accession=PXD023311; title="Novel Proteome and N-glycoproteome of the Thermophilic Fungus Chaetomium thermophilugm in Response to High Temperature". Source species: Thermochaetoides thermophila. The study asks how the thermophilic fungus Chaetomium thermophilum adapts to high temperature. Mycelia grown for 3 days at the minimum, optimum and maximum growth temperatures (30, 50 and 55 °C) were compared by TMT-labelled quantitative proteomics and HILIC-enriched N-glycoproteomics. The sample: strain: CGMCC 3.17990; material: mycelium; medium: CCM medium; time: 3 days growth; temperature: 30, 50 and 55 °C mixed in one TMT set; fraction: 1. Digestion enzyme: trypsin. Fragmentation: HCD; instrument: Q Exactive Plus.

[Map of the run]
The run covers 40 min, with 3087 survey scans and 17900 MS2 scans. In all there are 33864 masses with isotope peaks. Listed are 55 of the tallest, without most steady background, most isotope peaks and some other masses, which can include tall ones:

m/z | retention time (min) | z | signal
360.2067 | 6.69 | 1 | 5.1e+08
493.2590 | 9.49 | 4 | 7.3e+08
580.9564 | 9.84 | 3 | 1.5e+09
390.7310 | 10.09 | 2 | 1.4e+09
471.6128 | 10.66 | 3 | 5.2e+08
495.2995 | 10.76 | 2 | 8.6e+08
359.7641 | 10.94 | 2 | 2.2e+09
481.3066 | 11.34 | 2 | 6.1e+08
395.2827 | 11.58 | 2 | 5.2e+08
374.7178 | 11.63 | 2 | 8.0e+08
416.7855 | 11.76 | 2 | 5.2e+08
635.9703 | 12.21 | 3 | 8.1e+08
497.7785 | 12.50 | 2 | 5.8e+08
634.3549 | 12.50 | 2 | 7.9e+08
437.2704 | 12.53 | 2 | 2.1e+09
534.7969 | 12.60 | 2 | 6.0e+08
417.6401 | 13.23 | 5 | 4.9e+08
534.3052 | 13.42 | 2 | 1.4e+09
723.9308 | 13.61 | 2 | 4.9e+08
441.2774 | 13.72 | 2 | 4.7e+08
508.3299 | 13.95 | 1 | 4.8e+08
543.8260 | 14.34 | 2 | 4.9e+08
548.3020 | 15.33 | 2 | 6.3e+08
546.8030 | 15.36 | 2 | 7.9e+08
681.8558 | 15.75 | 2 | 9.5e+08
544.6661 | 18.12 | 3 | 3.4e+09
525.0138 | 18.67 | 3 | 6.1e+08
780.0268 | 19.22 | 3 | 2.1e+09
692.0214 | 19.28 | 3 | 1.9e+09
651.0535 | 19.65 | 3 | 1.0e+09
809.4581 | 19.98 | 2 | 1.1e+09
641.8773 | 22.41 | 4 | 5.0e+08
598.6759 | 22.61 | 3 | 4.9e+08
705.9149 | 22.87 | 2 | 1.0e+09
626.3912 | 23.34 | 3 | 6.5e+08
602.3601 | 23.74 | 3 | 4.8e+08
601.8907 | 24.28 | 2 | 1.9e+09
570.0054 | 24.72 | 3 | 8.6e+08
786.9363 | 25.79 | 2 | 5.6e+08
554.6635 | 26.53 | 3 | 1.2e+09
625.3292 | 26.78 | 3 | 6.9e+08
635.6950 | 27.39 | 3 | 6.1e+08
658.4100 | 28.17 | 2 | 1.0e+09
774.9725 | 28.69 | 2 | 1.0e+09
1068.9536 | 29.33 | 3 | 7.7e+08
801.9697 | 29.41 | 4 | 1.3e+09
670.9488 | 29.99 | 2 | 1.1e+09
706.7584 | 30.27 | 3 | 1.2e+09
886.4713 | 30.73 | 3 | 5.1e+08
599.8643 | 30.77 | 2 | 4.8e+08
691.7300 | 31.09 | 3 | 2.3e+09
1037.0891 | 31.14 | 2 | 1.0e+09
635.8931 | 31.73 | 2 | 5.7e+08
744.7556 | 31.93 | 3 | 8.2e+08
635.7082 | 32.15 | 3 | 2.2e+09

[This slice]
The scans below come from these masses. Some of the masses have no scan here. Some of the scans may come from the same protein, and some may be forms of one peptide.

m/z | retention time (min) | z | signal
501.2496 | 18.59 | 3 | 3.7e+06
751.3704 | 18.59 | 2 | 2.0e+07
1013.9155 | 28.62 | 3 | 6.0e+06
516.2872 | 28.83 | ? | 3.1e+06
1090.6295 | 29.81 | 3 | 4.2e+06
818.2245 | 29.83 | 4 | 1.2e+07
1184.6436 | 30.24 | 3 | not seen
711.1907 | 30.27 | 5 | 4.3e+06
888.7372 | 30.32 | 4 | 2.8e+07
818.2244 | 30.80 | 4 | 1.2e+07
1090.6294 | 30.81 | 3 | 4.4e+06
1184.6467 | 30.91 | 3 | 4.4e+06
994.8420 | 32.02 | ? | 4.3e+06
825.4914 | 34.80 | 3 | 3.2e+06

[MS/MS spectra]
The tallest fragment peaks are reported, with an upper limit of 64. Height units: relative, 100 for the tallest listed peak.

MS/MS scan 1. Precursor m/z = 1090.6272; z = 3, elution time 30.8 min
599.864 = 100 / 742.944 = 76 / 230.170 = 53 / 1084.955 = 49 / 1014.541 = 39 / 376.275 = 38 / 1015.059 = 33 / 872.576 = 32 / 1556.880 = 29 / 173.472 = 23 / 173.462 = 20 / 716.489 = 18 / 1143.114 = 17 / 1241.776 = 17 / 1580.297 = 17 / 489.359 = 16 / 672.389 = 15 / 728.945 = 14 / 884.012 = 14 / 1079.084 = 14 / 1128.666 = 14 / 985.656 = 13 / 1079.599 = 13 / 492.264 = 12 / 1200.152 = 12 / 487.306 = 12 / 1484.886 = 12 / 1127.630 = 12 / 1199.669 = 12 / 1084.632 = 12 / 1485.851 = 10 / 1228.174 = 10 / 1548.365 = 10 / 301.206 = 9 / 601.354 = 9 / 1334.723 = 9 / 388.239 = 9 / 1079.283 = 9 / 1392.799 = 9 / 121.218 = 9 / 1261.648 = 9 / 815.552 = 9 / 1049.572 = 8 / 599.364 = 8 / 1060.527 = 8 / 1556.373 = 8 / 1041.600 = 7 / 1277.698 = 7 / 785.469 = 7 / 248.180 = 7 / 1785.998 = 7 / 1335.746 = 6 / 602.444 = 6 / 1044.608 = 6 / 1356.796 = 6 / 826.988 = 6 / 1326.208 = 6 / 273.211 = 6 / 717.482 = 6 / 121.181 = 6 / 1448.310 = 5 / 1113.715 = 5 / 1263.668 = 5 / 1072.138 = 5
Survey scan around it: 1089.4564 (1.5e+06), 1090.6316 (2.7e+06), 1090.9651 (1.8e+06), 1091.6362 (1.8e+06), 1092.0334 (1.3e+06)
First choice: [TMT6plex]-ASVNALNN[Deamidated]LK[TMT6plex]PANFDQQLGVNIIK[TMT6plex] [0.80]; or [TMT6plex]-ASVNALN[Deamidated]NLK[TMT6plex]PANFDQQLGVNIIK[TMT6plex] [0.15]
The fragments leave the site open.
From: Mitochondrial heat shock protein 60-like protein (CTHT_0006080, G0RYB3, Chaetomium thermophilum)
Assignments for the first candidate: {"230.170": "cleaved tag", "273.211": "a1", "301.206": "b1", "376.275": "y1", "388.239": "b2", "487.306": "b3", "489.359": "y2", "601.354": "b4", "602.444": "y3", "672.389": "b5", "716.489": "y4", "742.944": "b10²⁺", "785.469": "b6", "815.552": "y5", "826.988": "b12²⁺", "872.576": "y6", "884.012": "b13²⁺", "985.656": "y7", "1014.541": "b8", "1015.059": "b15²⁺", "1072.138": "y15²⁺", "1079.084": "b16²⁺", "1084.632": "parent-H2O³⁺", "1084.955": "parent-NH3³⁺", "1113.715": "y8", "1127.630": "b9", "1128.666": "y16²⁺", "1143.114": "b17²⁺", "1199.669": "b18²⁺", "1228.174": "b19²⁺", "1241.776": "y9", "1277.698": "b20²⁺", "1326.208": "b21-NH3²⁺", "1334.723": "b21²⁺", "1356.796": "y10", "1484.886": "b10", "1485.851": "y11-H2O", "1785.998": "y14"}

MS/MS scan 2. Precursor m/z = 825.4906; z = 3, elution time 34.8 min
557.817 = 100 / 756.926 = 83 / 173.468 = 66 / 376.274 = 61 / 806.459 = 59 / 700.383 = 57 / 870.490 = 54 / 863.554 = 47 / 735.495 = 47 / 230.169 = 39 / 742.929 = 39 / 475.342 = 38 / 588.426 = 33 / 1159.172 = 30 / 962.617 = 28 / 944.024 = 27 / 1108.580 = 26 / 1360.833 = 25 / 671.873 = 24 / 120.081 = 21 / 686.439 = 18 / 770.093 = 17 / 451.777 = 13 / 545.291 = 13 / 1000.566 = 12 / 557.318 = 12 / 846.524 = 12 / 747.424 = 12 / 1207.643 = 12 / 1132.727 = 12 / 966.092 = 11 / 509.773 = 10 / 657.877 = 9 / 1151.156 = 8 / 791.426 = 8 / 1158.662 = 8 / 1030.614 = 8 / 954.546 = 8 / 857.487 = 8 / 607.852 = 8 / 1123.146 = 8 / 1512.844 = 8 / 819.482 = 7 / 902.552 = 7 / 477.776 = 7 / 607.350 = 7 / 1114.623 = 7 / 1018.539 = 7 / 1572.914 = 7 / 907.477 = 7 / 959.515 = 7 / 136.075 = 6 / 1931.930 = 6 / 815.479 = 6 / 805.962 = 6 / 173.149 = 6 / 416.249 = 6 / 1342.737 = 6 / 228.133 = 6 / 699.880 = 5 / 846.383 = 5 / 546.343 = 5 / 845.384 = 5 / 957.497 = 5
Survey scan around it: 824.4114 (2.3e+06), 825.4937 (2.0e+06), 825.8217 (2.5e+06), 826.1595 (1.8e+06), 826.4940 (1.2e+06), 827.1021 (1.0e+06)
First choice: [TMT6plex]-WEK[TMT6plex]PDVEGLVQFLVK[TMT6plex] [0.99]
From: Flap endonuclease 1 (CTHT_0016650, G0S2B5, Chaetomium thermophilum)
Assignments: {"120.081": "immonium F", "228.133": "internal VQ", "230.169": "cleaved tag", "376.274": "y1", "416.249": "b1", "451.777": "b3²⁺", "475.342": "y2", "545.291": "b2", "557.817": "b5²⁺", "588.426": "y3", "607.350": "b6²⁺", "607.852": "b6²⁺ isotope", "671.873": "b7²⁺", "700.383": "b8²⁺", "735.495": "y4", "756.926": "b9²⁺", "806.459": "b10²⁺", "819.482": "parent-H2O³⁺", "846.524": "y5-NH3", "863.554": "y5", "870.490": "b11²⁺", "902.552": "b3", "944.024": "b12²⁺", "962.617": "y6", "1000.566": "b13²⁺", "1114.623": "b5", "1132.727": "y8", "1342.737": "b7", "1360.833": "y10", "1512.844": "b9", "1572.914": "y12"}

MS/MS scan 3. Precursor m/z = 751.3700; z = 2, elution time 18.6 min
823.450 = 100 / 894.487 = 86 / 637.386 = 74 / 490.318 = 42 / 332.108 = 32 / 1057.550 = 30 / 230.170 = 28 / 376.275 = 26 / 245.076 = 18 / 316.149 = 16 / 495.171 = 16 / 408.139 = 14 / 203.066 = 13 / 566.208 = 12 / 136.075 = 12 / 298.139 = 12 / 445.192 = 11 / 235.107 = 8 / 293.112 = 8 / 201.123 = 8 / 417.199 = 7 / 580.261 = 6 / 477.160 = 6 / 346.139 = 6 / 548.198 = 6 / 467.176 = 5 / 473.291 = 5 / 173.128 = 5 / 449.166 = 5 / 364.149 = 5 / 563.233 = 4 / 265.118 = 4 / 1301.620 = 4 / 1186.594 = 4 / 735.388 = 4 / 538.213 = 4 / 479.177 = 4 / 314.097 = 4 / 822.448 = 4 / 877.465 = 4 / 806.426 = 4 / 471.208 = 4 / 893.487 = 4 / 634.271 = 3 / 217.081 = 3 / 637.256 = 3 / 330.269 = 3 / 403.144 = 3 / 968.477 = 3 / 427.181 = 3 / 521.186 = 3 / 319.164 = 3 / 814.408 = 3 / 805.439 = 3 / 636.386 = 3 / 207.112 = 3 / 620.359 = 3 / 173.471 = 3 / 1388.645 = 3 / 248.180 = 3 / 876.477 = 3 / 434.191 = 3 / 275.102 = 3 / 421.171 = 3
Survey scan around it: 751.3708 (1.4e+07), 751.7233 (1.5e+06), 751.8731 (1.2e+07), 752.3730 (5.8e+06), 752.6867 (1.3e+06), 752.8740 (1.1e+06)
First choice: ISDEYAADFNK[TMT6plex] [0.99]
From: Mitochondrial heat shock protein 60-like protein (CTHT_0006080, G0RYB3, Chaetomium thermophilum)
Assignments: {"136.075": "immonium Y", "173.128": "a2", "201.123": "b2", "203.066": "internal SD", "207.112": "internal YA-CO", "217.081": "internal DE-CO", "230.170": "cleaved tag", "235.107": "internal YA", "245.076": "internal DE", "265.118": "internal EY-CO", "275.102": "internal EY-H2O", "293.112": "internal EY", "298.139": "b3-H2O", "314.097": "internal SDE-H2O", "316.149": "b3", "332.108": "internal SDE", "346.139": "internal EYA-H2O", "364.149": "internal EYA", "376.275": "y1", "408.139": "internal DEY", "417.199": "a4", "421.171": "internal YAAD", "427.181": "b4-H2O", "445.192": "b4", "473.291": "y2-NH3", "479.177": "internal DEYA", "490.318": "y2", "495.171": "internal SDEY", "620.359": "y3-NH3", "637.386": "y3", "735.388": "y4-NH3", "805.439": "y5-H2O", "806.426": "y5-NH3", "823.450": "y5", "876.477": "y6-H2O", "877.465": "y6-NH3", "894.487": "y6", "1057.550": "y7", "1186.594": "y8", "1301.620": "y9", "1388.645": "y10"}

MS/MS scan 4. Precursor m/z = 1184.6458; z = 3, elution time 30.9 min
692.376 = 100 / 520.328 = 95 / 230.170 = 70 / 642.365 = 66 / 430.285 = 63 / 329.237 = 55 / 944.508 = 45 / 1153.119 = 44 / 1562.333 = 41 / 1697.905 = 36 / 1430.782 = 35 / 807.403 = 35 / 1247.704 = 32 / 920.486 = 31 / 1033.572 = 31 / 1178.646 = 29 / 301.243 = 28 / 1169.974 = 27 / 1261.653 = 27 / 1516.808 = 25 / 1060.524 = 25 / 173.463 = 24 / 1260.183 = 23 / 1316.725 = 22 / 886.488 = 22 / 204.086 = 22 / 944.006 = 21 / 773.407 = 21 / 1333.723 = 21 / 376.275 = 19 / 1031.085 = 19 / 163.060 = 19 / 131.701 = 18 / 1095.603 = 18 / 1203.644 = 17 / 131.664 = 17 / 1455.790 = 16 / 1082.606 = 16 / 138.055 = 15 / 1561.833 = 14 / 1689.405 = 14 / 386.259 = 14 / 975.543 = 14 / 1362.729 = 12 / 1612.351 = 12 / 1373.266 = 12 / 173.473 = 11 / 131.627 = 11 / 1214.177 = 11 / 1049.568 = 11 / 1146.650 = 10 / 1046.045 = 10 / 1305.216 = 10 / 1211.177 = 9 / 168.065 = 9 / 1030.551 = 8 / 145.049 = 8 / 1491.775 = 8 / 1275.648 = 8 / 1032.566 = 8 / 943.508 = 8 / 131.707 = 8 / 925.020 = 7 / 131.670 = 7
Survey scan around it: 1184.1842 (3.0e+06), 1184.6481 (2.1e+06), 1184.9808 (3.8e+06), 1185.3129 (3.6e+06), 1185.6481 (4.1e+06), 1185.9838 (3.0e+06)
First choice: [TMT6plex]-VTPDMLGSTGSITITK[TMT6plex]EDTIILN[Deamidated]GDGSK[TMT6plex] [0.99]
From: Mitochondrial heat shock protein 60-like protein (CTHT_0006080, G0RYB3, Chaetomium thermophilum)
Assignments: {"230.170": "cleaved tag", "301.243": "a1", "329.237": "b1", "376.275": "y1", "430.285": "b2", "520.328": "y3", "642.365": "b4", "692.376": "y5", "773.407": "b5", "807.403": "y6", "886.488": "b6", "920.486": "y7", "925.020": "y13²⁺", "943.508": "b7", "975.543": "y14²⁺", "1030.551": "b8", "1031.085": "b16²⁺", "1033.572": "y8", "1082.606": "y16²⁺", "1095.603": "b17²⁺", "1146.650": "y9", "1153.119": "b18²⁺", "1178.646": "parent-H2O³⁺", "1203.644": "b19²⁺", "1211.177": "y19²⁺", "1247.704": "y10", "1260.183": "b20²⁺", "1275.648": "b11", "1305.216": "y21²⁺", "1316.725": "b21²⁺", "1333.723": "y22²⁺", "1362.729": "y11", "1373.266": "b22²⁺", "1430.782": "b23²⁺", "1455.790": "y24²⁺", "1491.775": "y12", "1516.808": "b25²⁺", "1561.833": "y26²⁺", "1562.333": "y26²⁺ isotope", "1612.351": "y27²⁺"}

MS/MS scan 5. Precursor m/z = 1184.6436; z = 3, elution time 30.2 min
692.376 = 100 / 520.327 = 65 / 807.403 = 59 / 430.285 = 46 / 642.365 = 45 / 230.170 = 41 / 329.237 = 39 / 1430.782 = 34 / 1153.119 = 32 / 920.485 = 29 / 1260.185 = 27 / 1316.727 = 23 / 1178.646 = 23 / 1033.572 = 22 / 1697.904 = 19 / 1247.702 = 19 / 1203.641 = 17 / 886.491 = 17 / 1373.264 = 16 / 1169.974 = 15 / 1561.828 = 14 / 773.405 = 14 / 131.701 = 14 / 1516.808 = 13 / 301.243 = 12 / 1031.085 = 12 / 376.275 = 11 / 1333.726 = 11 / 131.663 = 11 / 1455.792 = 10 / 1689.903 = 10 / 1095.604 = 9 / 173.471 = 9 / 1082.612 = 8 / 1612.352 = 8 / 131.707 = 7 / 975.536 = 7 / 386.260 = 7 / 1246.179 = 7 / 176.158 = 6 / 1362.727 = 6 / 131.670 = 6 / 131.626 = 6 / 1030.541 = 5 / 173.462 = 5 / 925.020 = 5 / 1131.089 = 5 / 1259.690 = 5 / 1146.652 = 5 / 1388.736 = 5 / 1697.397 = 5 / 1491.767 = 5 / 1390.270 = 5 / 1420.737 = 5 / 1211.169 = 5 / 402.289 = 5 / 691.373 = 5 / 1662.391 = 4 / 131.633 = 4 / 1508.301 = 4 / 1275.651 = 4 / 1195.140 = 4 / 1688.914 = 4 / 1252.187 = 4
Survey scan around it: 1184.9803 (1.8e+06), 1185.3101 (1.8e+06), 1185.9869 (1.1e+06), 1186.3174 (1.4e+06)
The same precursor as scan 4. Recurring here: that scan's y13²⁺, y14²⁺, y16²⁺, y19²⁺, y22²⁺, y24²⁺, y26²⁺ and y27²⁺.
First choice: [TMT6plex]-VTPDMLGSTGSITITK[TMT6plex]EDTIILN[Deamidated]GDGSK[TMT6plex] [0.99]
From: Mitochondrial heat shock protein 60-like protein (CTHT_0006080, G0RYB3, Chaetomium thermophilum)
Assignments: {"230.170": "cleaved tag", "301.243": "a1", "329.237": "b1", "376.275": "y1", "402.289": "a2", "430.285": "b2", "520.327": "y3", "642.365": "b4", "692.376": "y5", "773.405": "b5", "807.403": "y6", "886.491": "b6", "920.485": "y7", "925.020": "y13²⁺", "975.536": "y14²⁺", "1030.541": "b8", "1031.085": "b16²⁺", "1033.572": "y8", "1082.612": "y16²⁺", "1095.604": "b17²⁺", "1146.652": "y9", "1153.119": "b18²⁺", "1178.646": "parent-H2O³⁺", "1195.140": "b19-NH3²⁺", "1203.641": "b19²⁺", "1211.169": "y19²⁺", "1247.702": "y10", "1260.185": "b20²⁺", "1275.651": "b11", "1316.727": "b21²⁺", "1333.726": "y22²⁺", "1362.727": "y11", "1373.264": "b22²⁺", "1388.736": "b12", "1390.270": "y23²⁺", "1430.782": "b23²⁺", "1455.792": "y24²⁺", "1491.767": "y12", "1508.301": "b25-NH3²⁺", "1516.808": "b25²⁺", "1561.828": "y26²⁺", "1612.352": "y27²⁺"}

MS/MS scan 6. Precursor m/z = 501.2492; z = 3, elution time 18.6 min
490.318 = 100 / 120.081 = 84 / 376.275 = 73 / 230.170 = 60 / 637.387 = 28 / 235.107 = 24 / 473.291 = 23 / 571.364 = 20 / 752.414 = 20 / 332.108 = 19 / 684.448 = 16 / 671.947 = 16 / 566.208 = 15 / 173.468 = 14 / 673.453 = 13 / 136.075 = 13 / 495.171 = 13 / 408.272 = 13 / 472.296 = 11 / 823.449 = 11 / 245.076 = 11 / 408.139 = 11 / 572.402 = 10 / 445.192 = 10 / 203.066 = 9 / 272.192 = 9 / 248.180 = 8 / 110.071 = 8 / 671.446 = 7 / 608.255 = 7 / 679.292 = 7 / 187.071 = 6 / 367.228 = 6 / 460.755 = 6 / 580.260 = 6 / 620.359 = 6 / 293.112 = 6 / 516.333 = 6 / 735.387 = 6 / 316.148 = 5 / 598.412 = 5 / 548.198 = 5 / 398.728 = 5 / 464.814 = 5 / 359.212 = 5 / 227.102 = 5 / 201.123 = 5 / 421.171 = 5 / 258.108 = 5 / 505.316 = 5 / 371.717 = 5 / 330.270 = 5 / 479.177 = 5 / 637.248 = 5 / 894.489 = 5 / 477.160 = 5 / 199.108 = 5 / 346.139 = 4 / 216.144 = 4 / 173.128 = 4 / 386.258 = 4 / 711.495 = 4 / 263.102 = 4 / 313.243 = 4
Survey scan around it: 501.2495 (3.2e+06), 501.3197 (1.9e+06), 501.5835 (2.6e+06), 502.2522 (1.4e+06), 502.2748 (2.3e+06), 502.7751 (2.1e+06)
Same neutral mass as scan 3, in a different charge state and at about the same time. Recurring here: scan 3's b2, b3, b4, y1, y2, y3, y5 and y6.
First choice: ISDEYAADFNK[TMT6plex] [0.99]
From: Mitochondrial heat shock protein 60-like protein (CTHT_0006080, G0RYB3, Chaetomium thermophilum)
Assignments: {"120.081": "immonium F", "136.075": "immonium Y", "173.128": "a2", "187.071": "internal AD", "201.123": "b2", "203.066": "internal SD", "230.170": "cleaved tag", "235.107": "internal YA", "245.076": "internal DE", "258.108": "internal AAD", "263.102": "internal DF", "293.112": "internal EY", "316.148": "b3", "332.108": "internal SDE", "376.275": "y1", "408.139": "internal DEY", "421.171": "internal YAAD", "445.192": "b4", "473.291": "y2-NH3", "479.177": "internal DEYA", "490.318": "y2", "495.171": "internal SDEY", "580.260": "a5", "608.255": "b5", "620.359": "y3-NH3", "637.387": "y3", "679.292": "b6", "735.387": "y4-NH3", "752.414": "y4", "823.449": "y5", "894.489": "y6"}

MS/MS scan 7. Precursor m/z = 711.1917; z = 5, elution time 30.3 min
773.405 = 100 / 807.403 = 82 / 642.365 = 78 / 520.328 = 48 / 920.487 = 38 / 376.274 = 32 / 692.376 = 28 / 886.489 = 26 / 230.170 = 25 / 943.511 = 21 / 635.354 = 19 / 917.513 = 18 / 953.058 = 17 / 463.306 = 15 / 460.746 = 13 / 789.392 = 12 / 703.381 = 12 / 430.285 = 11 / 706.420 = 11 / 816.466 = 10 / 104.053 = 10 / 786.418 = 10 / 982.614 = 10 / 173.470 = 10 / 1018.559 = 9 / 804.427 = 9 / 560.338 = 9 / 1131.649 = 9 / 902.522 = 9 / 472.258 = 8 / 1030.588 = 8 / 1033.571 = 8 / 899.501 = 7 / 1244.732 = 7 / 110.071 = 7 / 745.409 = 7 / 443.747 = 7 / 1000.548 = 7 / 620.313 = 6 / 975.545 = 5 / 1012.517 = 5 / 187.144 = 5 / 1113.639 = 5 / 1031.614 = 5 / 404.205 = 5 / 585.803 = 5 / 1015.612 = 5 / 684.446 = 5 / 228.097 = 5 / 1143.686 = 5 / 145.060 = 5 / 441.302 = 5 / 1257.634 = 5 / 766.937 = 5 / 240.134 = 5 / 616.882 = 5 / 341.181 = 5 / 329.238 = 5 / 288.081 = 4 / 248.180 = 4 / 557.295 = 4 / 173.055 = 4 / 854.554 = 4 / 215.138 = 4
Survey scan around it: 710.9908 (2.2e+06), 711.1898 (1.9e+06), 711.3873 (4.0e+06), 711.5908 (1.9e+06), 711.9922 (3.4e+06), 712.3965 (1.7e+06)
Same neutral mass as scan 4, at another charge. The peaks in common include scan 4's b7, y1, y3, y5, y6, y7, y8 and y14²⁺.
First choice: [TMT6plex]-VTPDMLGSTGSITITK[TMT6plex]EDTIILN[Deamidated]GDGSK[TMT6plex] [0.99]
From: Mitochondrial heat shock protein 60-like protein (CTHT_0006080, G0RYB3, Chaetomium thermophilum)
Assignments: {"104.053": "immonium M", "145.060": "internal GS", "173.055": "internal N[Deamidated]G", "187.144": "internal IT-CO", "215.138": "internal IT", "230.170": "cleaved tag", "288.081": "internal N[Deamidated]GD", "329.238": "b1", "376.274": "y1", "404.205": "y6²⁺", "430.285": "b2", "460.746": "y7²⁺", "463.306": "y2", "520.328": "y3", "635.354": "y4", "642.365": "b4", "692.376": "y5", "703.381": "internal TK[TMT6plex]ED", "745.409": "a5", "773.405": "b5", "789.392": "y6-H2O", "807.403": "y6", "886.489": "b6", "920.487": "y7", "943.511": "b7", "975.545": "y14²⁺", "1033.571": "y8", "1257.634": "b11-H2O"}

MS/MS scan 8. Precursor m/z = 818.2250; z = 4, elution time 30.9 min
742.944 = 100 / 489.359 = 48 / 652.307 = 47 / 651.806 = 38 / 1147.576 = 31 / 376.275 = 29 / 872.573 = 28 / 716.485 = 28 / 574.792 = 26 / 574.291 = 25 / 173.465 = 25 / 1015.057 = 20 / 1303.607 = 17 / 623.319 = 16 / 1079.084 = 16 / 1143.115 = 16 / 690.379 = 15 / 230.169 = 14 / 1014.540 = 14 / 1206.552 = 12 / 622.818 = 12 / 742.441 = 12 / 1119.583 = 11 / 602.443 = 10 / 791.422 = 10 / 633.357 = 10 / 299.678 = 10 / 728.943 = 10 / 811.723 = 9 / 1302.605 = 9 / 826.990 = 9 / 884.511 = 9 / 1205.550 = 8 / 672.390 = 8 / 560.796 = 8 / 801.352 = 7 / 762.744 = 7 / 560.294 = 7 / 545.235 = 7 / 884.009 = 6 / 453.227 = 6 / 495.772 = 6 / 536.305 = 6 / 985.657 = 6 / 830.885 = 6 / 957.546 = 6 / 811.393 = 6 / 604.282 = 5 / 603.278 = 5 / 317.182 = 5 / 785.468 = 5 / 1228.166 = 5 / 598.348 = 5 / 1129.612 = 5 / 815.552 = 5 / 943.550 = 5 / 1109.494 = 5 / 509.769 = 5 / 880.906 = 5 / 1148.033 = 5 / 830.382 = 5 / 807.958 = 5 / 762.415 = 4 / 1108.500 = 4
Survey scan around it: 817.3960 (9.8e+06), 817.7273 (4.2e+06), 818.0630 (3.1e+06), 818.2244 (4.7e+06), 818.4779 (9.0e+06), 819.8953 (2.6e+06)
First choice: [TMT6plex]-ASVNALNN[Deamidated]LK[TMT6plex]PANFDQQLGVNIIK[TMT6plex] [0.60]; or [TMT6plex]-ASVNALN[Deamidated]NLK[TMT6plex]PANFDQQLGVNIIK[TMT6plex] [0.35]
The fragments leave the site open.
From: Mitochondrial heat shock protein 60-like protein (CTHT_0006080, G0RYB3, Chaetomium thermophilum)
Assignments for the first candidate: {"230.169": "cleaved tag", "376.275": "y1", "489.359": "y2", "545.235": "internal PANFD", "602.443": "y3", "672.390": "b5", "716.485": "y4", "742.944": "b10²⁺", "785.468": "b6", "815.552": "y5", "826.990": "b12²⁺", "872.573": "y6", "884.009": "b13²⁺", "884.511": "b13²⁺ isotope", "957.546": "b14²⁺", "985.657": "y7", "1014.540": "b8", "1015.057": "b15²⁺", "1079.084": "b16²⁺", "1143.115": "b17²⁺", "1228.166": "b19²⁺"}

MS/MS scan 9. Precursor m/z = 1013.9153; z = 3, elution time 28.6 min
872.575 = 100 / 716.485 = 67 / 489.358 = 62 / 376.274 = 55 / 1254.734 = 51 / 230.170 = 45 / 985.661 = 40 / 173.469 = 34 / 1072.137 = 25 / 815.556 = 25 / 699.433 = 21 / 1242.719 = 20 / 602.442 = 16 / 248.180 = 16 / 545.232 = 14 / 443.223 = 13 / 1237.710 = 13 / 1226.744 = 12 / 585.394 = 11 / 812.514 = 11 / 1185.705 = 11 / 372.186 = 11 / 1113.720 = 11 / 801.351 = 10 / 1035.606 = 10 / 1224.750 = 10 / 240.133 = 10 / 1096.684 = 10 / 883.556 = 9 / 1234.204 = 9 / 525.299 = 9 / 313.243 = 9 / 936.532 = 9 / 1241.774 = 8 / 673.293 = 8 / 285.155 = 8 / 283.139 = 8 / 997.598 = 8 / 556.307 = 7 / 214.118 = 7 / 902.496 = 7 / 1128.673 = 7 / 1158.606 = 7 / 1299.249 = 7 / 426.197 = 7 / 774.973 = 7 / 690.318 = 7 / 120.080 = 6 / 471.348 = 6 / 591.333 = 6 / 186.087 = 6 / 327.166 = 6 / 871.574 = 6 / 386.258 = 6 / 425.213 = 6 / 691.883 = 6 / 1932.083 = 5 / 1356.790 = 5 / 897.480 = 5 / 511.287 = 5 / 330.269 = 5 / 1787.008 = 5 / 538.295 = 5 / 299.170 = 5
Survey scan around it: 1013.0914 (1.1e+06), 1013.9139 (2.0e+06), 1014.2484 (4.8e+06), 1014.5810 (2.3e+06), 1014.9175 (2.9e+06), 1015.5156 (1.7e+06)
First choice: ASVNALNNLK[TMT6plex]PANFDQQLGVNIIK[TMT6plex] [0.99]
From: Mitochondrial heat shock protein 60-like protein (CTHT_0006080, G0RYB3, Chaetomium thermophilum)
Assignments: {"120.080": "immonium F", "186.087": "internal NA", "214.118": "internal VN", "230.170": "cleaved tag", "240.133": "b3-H2O", "283.139": "internal PAN", "285.155": "internal VNA", "299.170": "internal NAL", "372.186": "b4", "376.274": "y1", "425.213": "b5-H2O", "426.197": "b5-NH3", "443.223": "b5", "471.348": "y2-H2O", "489.358": "y2", "538.295": "b6-H2O", "545.232": "internal PANFD", "556.307": "b6", "585.394": "internal NLK[TMT6plex]", "602.442": "y3", "673.293": "internal PANFDQ", "699.433": "internal NNLK[TMT6plex]", "716.485": "y4", "815.556": "y5", "872.575": "y6", "897.480": "b9", "985.661": "y7", "1072.137": "y15²⁺", "1096.684": "y8-NH3", "1113.720": "y8", "1128.673": "y16²⁺", "1185.705": "y17²⁺", "1224.750": "y9-NH3", "1226.744": "a10", "1234.204": "y18-NH3²⁺", "1237.710": "b10-NH3", "1241.774": "y9", "1242.719": "y18²⁺", "1254.734": "b10", "1299.249": "y19²⁺", "1356.790": "y10"}

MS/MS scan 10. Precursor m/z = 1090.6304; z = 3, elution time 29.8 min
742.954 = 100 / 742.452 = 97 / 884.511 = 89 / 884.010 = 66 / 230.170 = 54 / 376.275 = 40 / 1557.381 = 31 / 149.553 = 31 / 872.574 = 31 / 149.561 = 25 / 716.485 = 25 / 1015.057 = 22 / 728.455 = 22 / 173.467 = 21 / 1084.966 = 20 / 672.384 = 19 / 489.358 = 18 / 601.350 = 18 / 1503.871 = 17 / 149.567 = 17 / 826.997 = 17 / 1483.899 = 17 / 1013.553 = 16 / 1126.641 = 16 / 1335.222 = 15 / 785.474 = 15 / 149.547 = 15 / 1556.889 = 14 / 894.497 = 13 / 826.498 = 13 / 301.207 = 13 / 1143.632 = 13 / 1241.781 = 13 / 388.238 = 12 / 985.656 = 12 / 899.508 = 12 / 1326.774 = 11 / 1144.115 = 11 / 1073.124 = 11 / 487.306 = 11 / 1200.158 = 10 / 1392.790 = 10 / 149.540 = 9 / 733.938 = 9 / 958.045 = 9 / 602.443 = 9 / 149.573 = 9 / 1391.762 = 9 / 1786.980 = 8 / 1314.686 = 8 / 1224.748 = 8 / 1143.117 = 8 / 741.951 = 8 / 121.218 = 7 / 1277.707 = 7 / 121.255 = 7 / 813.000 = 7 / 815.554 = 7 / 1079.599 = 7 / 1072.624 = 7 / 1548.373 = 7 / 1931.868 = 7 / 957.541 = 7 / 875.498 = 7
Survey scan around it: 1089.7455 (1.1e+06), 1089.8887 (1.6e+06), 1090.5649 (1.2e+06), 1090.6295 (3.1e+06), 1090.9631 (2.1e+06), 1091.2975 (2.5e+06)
Compared with scan 9, the neutral mass is about 230.15 Da heavier. Shared peaks include that scan's y1, y2, y3, y4, y5, y6, y7 and y9.
First choice: [TMT6plex]-ASVNALNNLK[TMT6plex]PAN[Deamidated]FDQQLGVNIIK[TMT6plex] [0.98]
From: Mitochondrial heat shock protein 60-like protein (CTHT_0006080, G0RYB3, Chaetomium thermophilum)
Assignments: {"230.170": "cleaved tag", "301.207": "b1", "376.275": "y1", "388.238": "b2", "487.306": "b3", "489.358": "y2", "601.350": "b4", "602.443": "y3", "672.384": "b5", "716.485": "y4", "733.938": "b10-NH3²⁺", "742.452": "b10²⁺", "742.954": "b10²⁺ isotope", "785.474": "b6", "815.554": "y5", "826.498": "b12²⁺", "826.997": "b12²⁺ isotope", "872.574": "y6", "875.498": "b13-NH3²⁺", "884.010": "b13²⁺", "884.511": "b13²⁺ isotope", "899.508": "b7", "957.541": "b14²⁺", "958.045": "b14²⁺ isotope", "985.656": "y7", "1013.553": "b8", "1015.057": "b15²⁺", "1072.624": "y15²⁺", "1073.124": "y15²⁺ isotope", "1126.641": "b9", "1143.117": "b17²⁺", "1224.748": "y9-NH3", "1241.781": "y9", "1277.707": "b20²⁺", "1483.899": "b10", "1503.871": "y11", "1786.980": "y14"}

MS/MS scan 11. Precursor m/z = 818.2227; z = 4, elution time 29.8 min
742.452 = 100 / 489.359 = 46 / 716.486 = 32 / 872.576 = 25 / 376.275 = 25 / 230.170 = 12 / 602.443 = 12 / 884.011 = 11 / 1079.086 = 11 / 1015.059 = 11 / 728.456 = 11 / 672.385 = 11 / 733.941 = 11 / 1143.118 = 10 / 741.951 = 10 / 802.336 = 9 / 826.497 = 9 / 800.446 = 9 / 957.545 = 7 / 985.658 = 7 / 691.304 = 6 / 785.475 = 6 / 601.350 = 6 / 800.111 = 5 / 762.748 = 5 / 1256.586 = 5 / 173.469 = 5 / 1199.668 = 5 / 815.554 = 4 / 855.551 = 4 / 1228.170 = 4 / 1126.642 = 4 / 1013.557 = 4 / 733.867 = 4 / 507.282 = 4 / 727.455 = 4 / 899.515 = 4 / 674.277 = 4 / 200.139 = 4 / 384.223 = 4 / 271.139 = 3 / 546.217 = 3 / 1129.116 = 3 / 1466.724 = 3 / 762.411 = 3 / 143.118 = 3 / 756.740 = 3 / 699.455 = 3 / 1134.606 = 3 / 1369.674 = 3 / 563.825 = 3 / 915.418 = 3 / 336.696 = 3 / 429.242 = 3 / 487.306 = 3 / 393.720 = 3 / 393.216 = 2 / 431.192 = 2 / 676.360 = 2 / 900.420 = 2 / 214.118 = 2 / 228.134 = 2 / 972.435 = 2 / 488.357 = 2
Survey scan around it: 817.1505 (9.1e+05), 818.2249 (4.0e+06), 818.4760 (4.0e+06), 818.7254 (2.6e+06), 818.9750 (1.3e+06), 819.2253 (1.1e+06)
Same neutral mass as scan 10, at another charge and at about the same time. Recurring here: that scan's b17²⁺, y1, y2, y3, y4, y5, y6 and y7.
First choice: [TMT6plex]-ASVNALNNLK[TMT6plex]PAN[Deamidated]FDQQLGVNIIK[TMT6plex] [0.98]
From: Mitochondrial heat shock protein 60-like protein (CTHT_0006080, G0RYB3, Chaetomium thermophilum)
Assignments: {"200.139": "internal LN-CO", "214.118": "internal VN", "228.134": "internal LN", "230.170": "cleaved tag", "271.139": "internal GVN", "376.275": "y1", "384.223": "internal LGVN", "431.192": "internal PAN[Deamidated]F", "487.306": "b3", "489.359": "y2", "546.217": "internal PAN[Deamidated]FD", "601.350": "b4", "602.443": "y3", "672.385": "b5", "674.277": "internal PAN[Deamidated]FDQ", "699.455": "y4-NH3", "716.486": "y4", "733.941": "b10-NH3²⁺", "742.452": "b10²⁺", "785.475": "b6", "815.554": "y5", "826.497": "b12²⁺", "855.551": "y6-NH3", "872.576": "y6", "884.011": "b13²⁺", "899.515": "b7", "957.545": "b14²⁺", "985.658": "y7", "1013.557": "b8", "1015.059": "b15²⁺", "1079.086": "b16²⁺", "1126.642": "b9", "1134.606": "b17-NH3²⁺", "1143.118": "b17²⁺", "1199.668": "b18²⁺", "1228.170": "b19²⁺"}

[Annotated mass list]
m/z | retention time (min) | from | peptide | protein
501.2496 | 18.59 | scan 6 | ISDEYAADFNK[TMT6plex] | Mitochondrial heat shock protein 60-like protein (G0RYB3)
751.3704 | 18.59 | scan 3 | ISDEYAADFNK[TMT6plex] | Mitochondrial heat shock protein 60-like protein (G0RYB3)
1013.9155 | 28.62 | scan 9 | ASVNALNNLK[TMT6plex]PANFDQQLGVNIIK[TMT6plex] | Mitochondrial heat shock protein 60-like protein (G0RYB3)
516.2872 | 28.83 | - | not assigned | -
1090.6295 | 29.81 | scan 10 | [TMT6plex]-ASVNALNNLK[TMT6plex]PAN[Deamidated]FDQQLGVNIIK[TMT6plex] | Mitochondrial heat shock protein 60-like protein (G0RYB3)
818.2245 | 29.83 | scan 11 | [TMT6plex]-ASVNALNNLK[TMT6plex]PAN[Deamidated]FDQQLGVNIIK[TMT6plex] | Mitochondrial heat shock protein 60-like protein (G0RYB3)
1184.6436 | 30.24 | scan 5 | [TMT6plex]-VTPDMLGSTGSITITK[TMT6plex]EDTIILN[Deamidated]GDGSK[TMT6plex] | Mitochondrial heat shock protein 60-like protein (G0RYB3)
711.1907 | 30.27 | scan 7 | [TMT6plex]-VTPDMLGSTGSITITK[TMT6plex]EDTIILN[Deamidated]GDGSK[TMT6plex] | Mitochondrial heat shock protein 60-like protein (G0RYB3)
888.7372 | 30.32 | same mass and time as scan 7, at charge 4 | [TMT6plex]-VTPDMLGSTGSITITK[TMT6plex]EDTIILN[Deamidated]GDGSK[TMT6plex] | Mitochondrial heat shock protein 60-like protein (G0RYB3)
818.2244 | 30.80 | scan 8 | [TMT6plex]-ASVNALNN[Deamidated]LK[TMT6plex]PANFDQQLGVNIIK[TMT6plex] (site uncertain) | Mitochondrial heat shock protein 60-like protein (G0RYB3)
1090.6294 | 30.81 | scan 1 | [TMT6plex]-ASVNALNN[Deamidated]LK[TMT6plex]PANFDQQLGVNIIK[TMT6plex] (site uncertain) | Mitochondrial heat shock protein 60-like protein (G0RYB3)
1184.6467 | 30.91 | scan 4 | [TMT6plex]-VTPDMLGSTGSITITK[TMT6plex]EDTIILN[Deamidated]GDGSK[TMT6plex] | Mitochondrial heat shock protein 60-like protein (G0RYB3)
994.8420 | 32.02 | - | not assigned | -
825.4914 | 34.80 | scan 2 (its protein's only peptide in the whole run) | [TMT6plex]-WEK[TMT6plex]PDVEGLVQFLVK[TMT6plex] | Flap endonuclease 1 (G0S2B5) (rests on one peptide)

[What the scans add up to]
- Scans 1, 3, 4, 5, 6, 7, 8, 9, 10 and 11: 3 peptides of Mitochondrial heat shock protein 60-like protein (CTHT_0006080, G0RYB3, Chaetomium thermophilum). These scans cover residues 338-365, 449-472 and 497-507 of its 575 residues.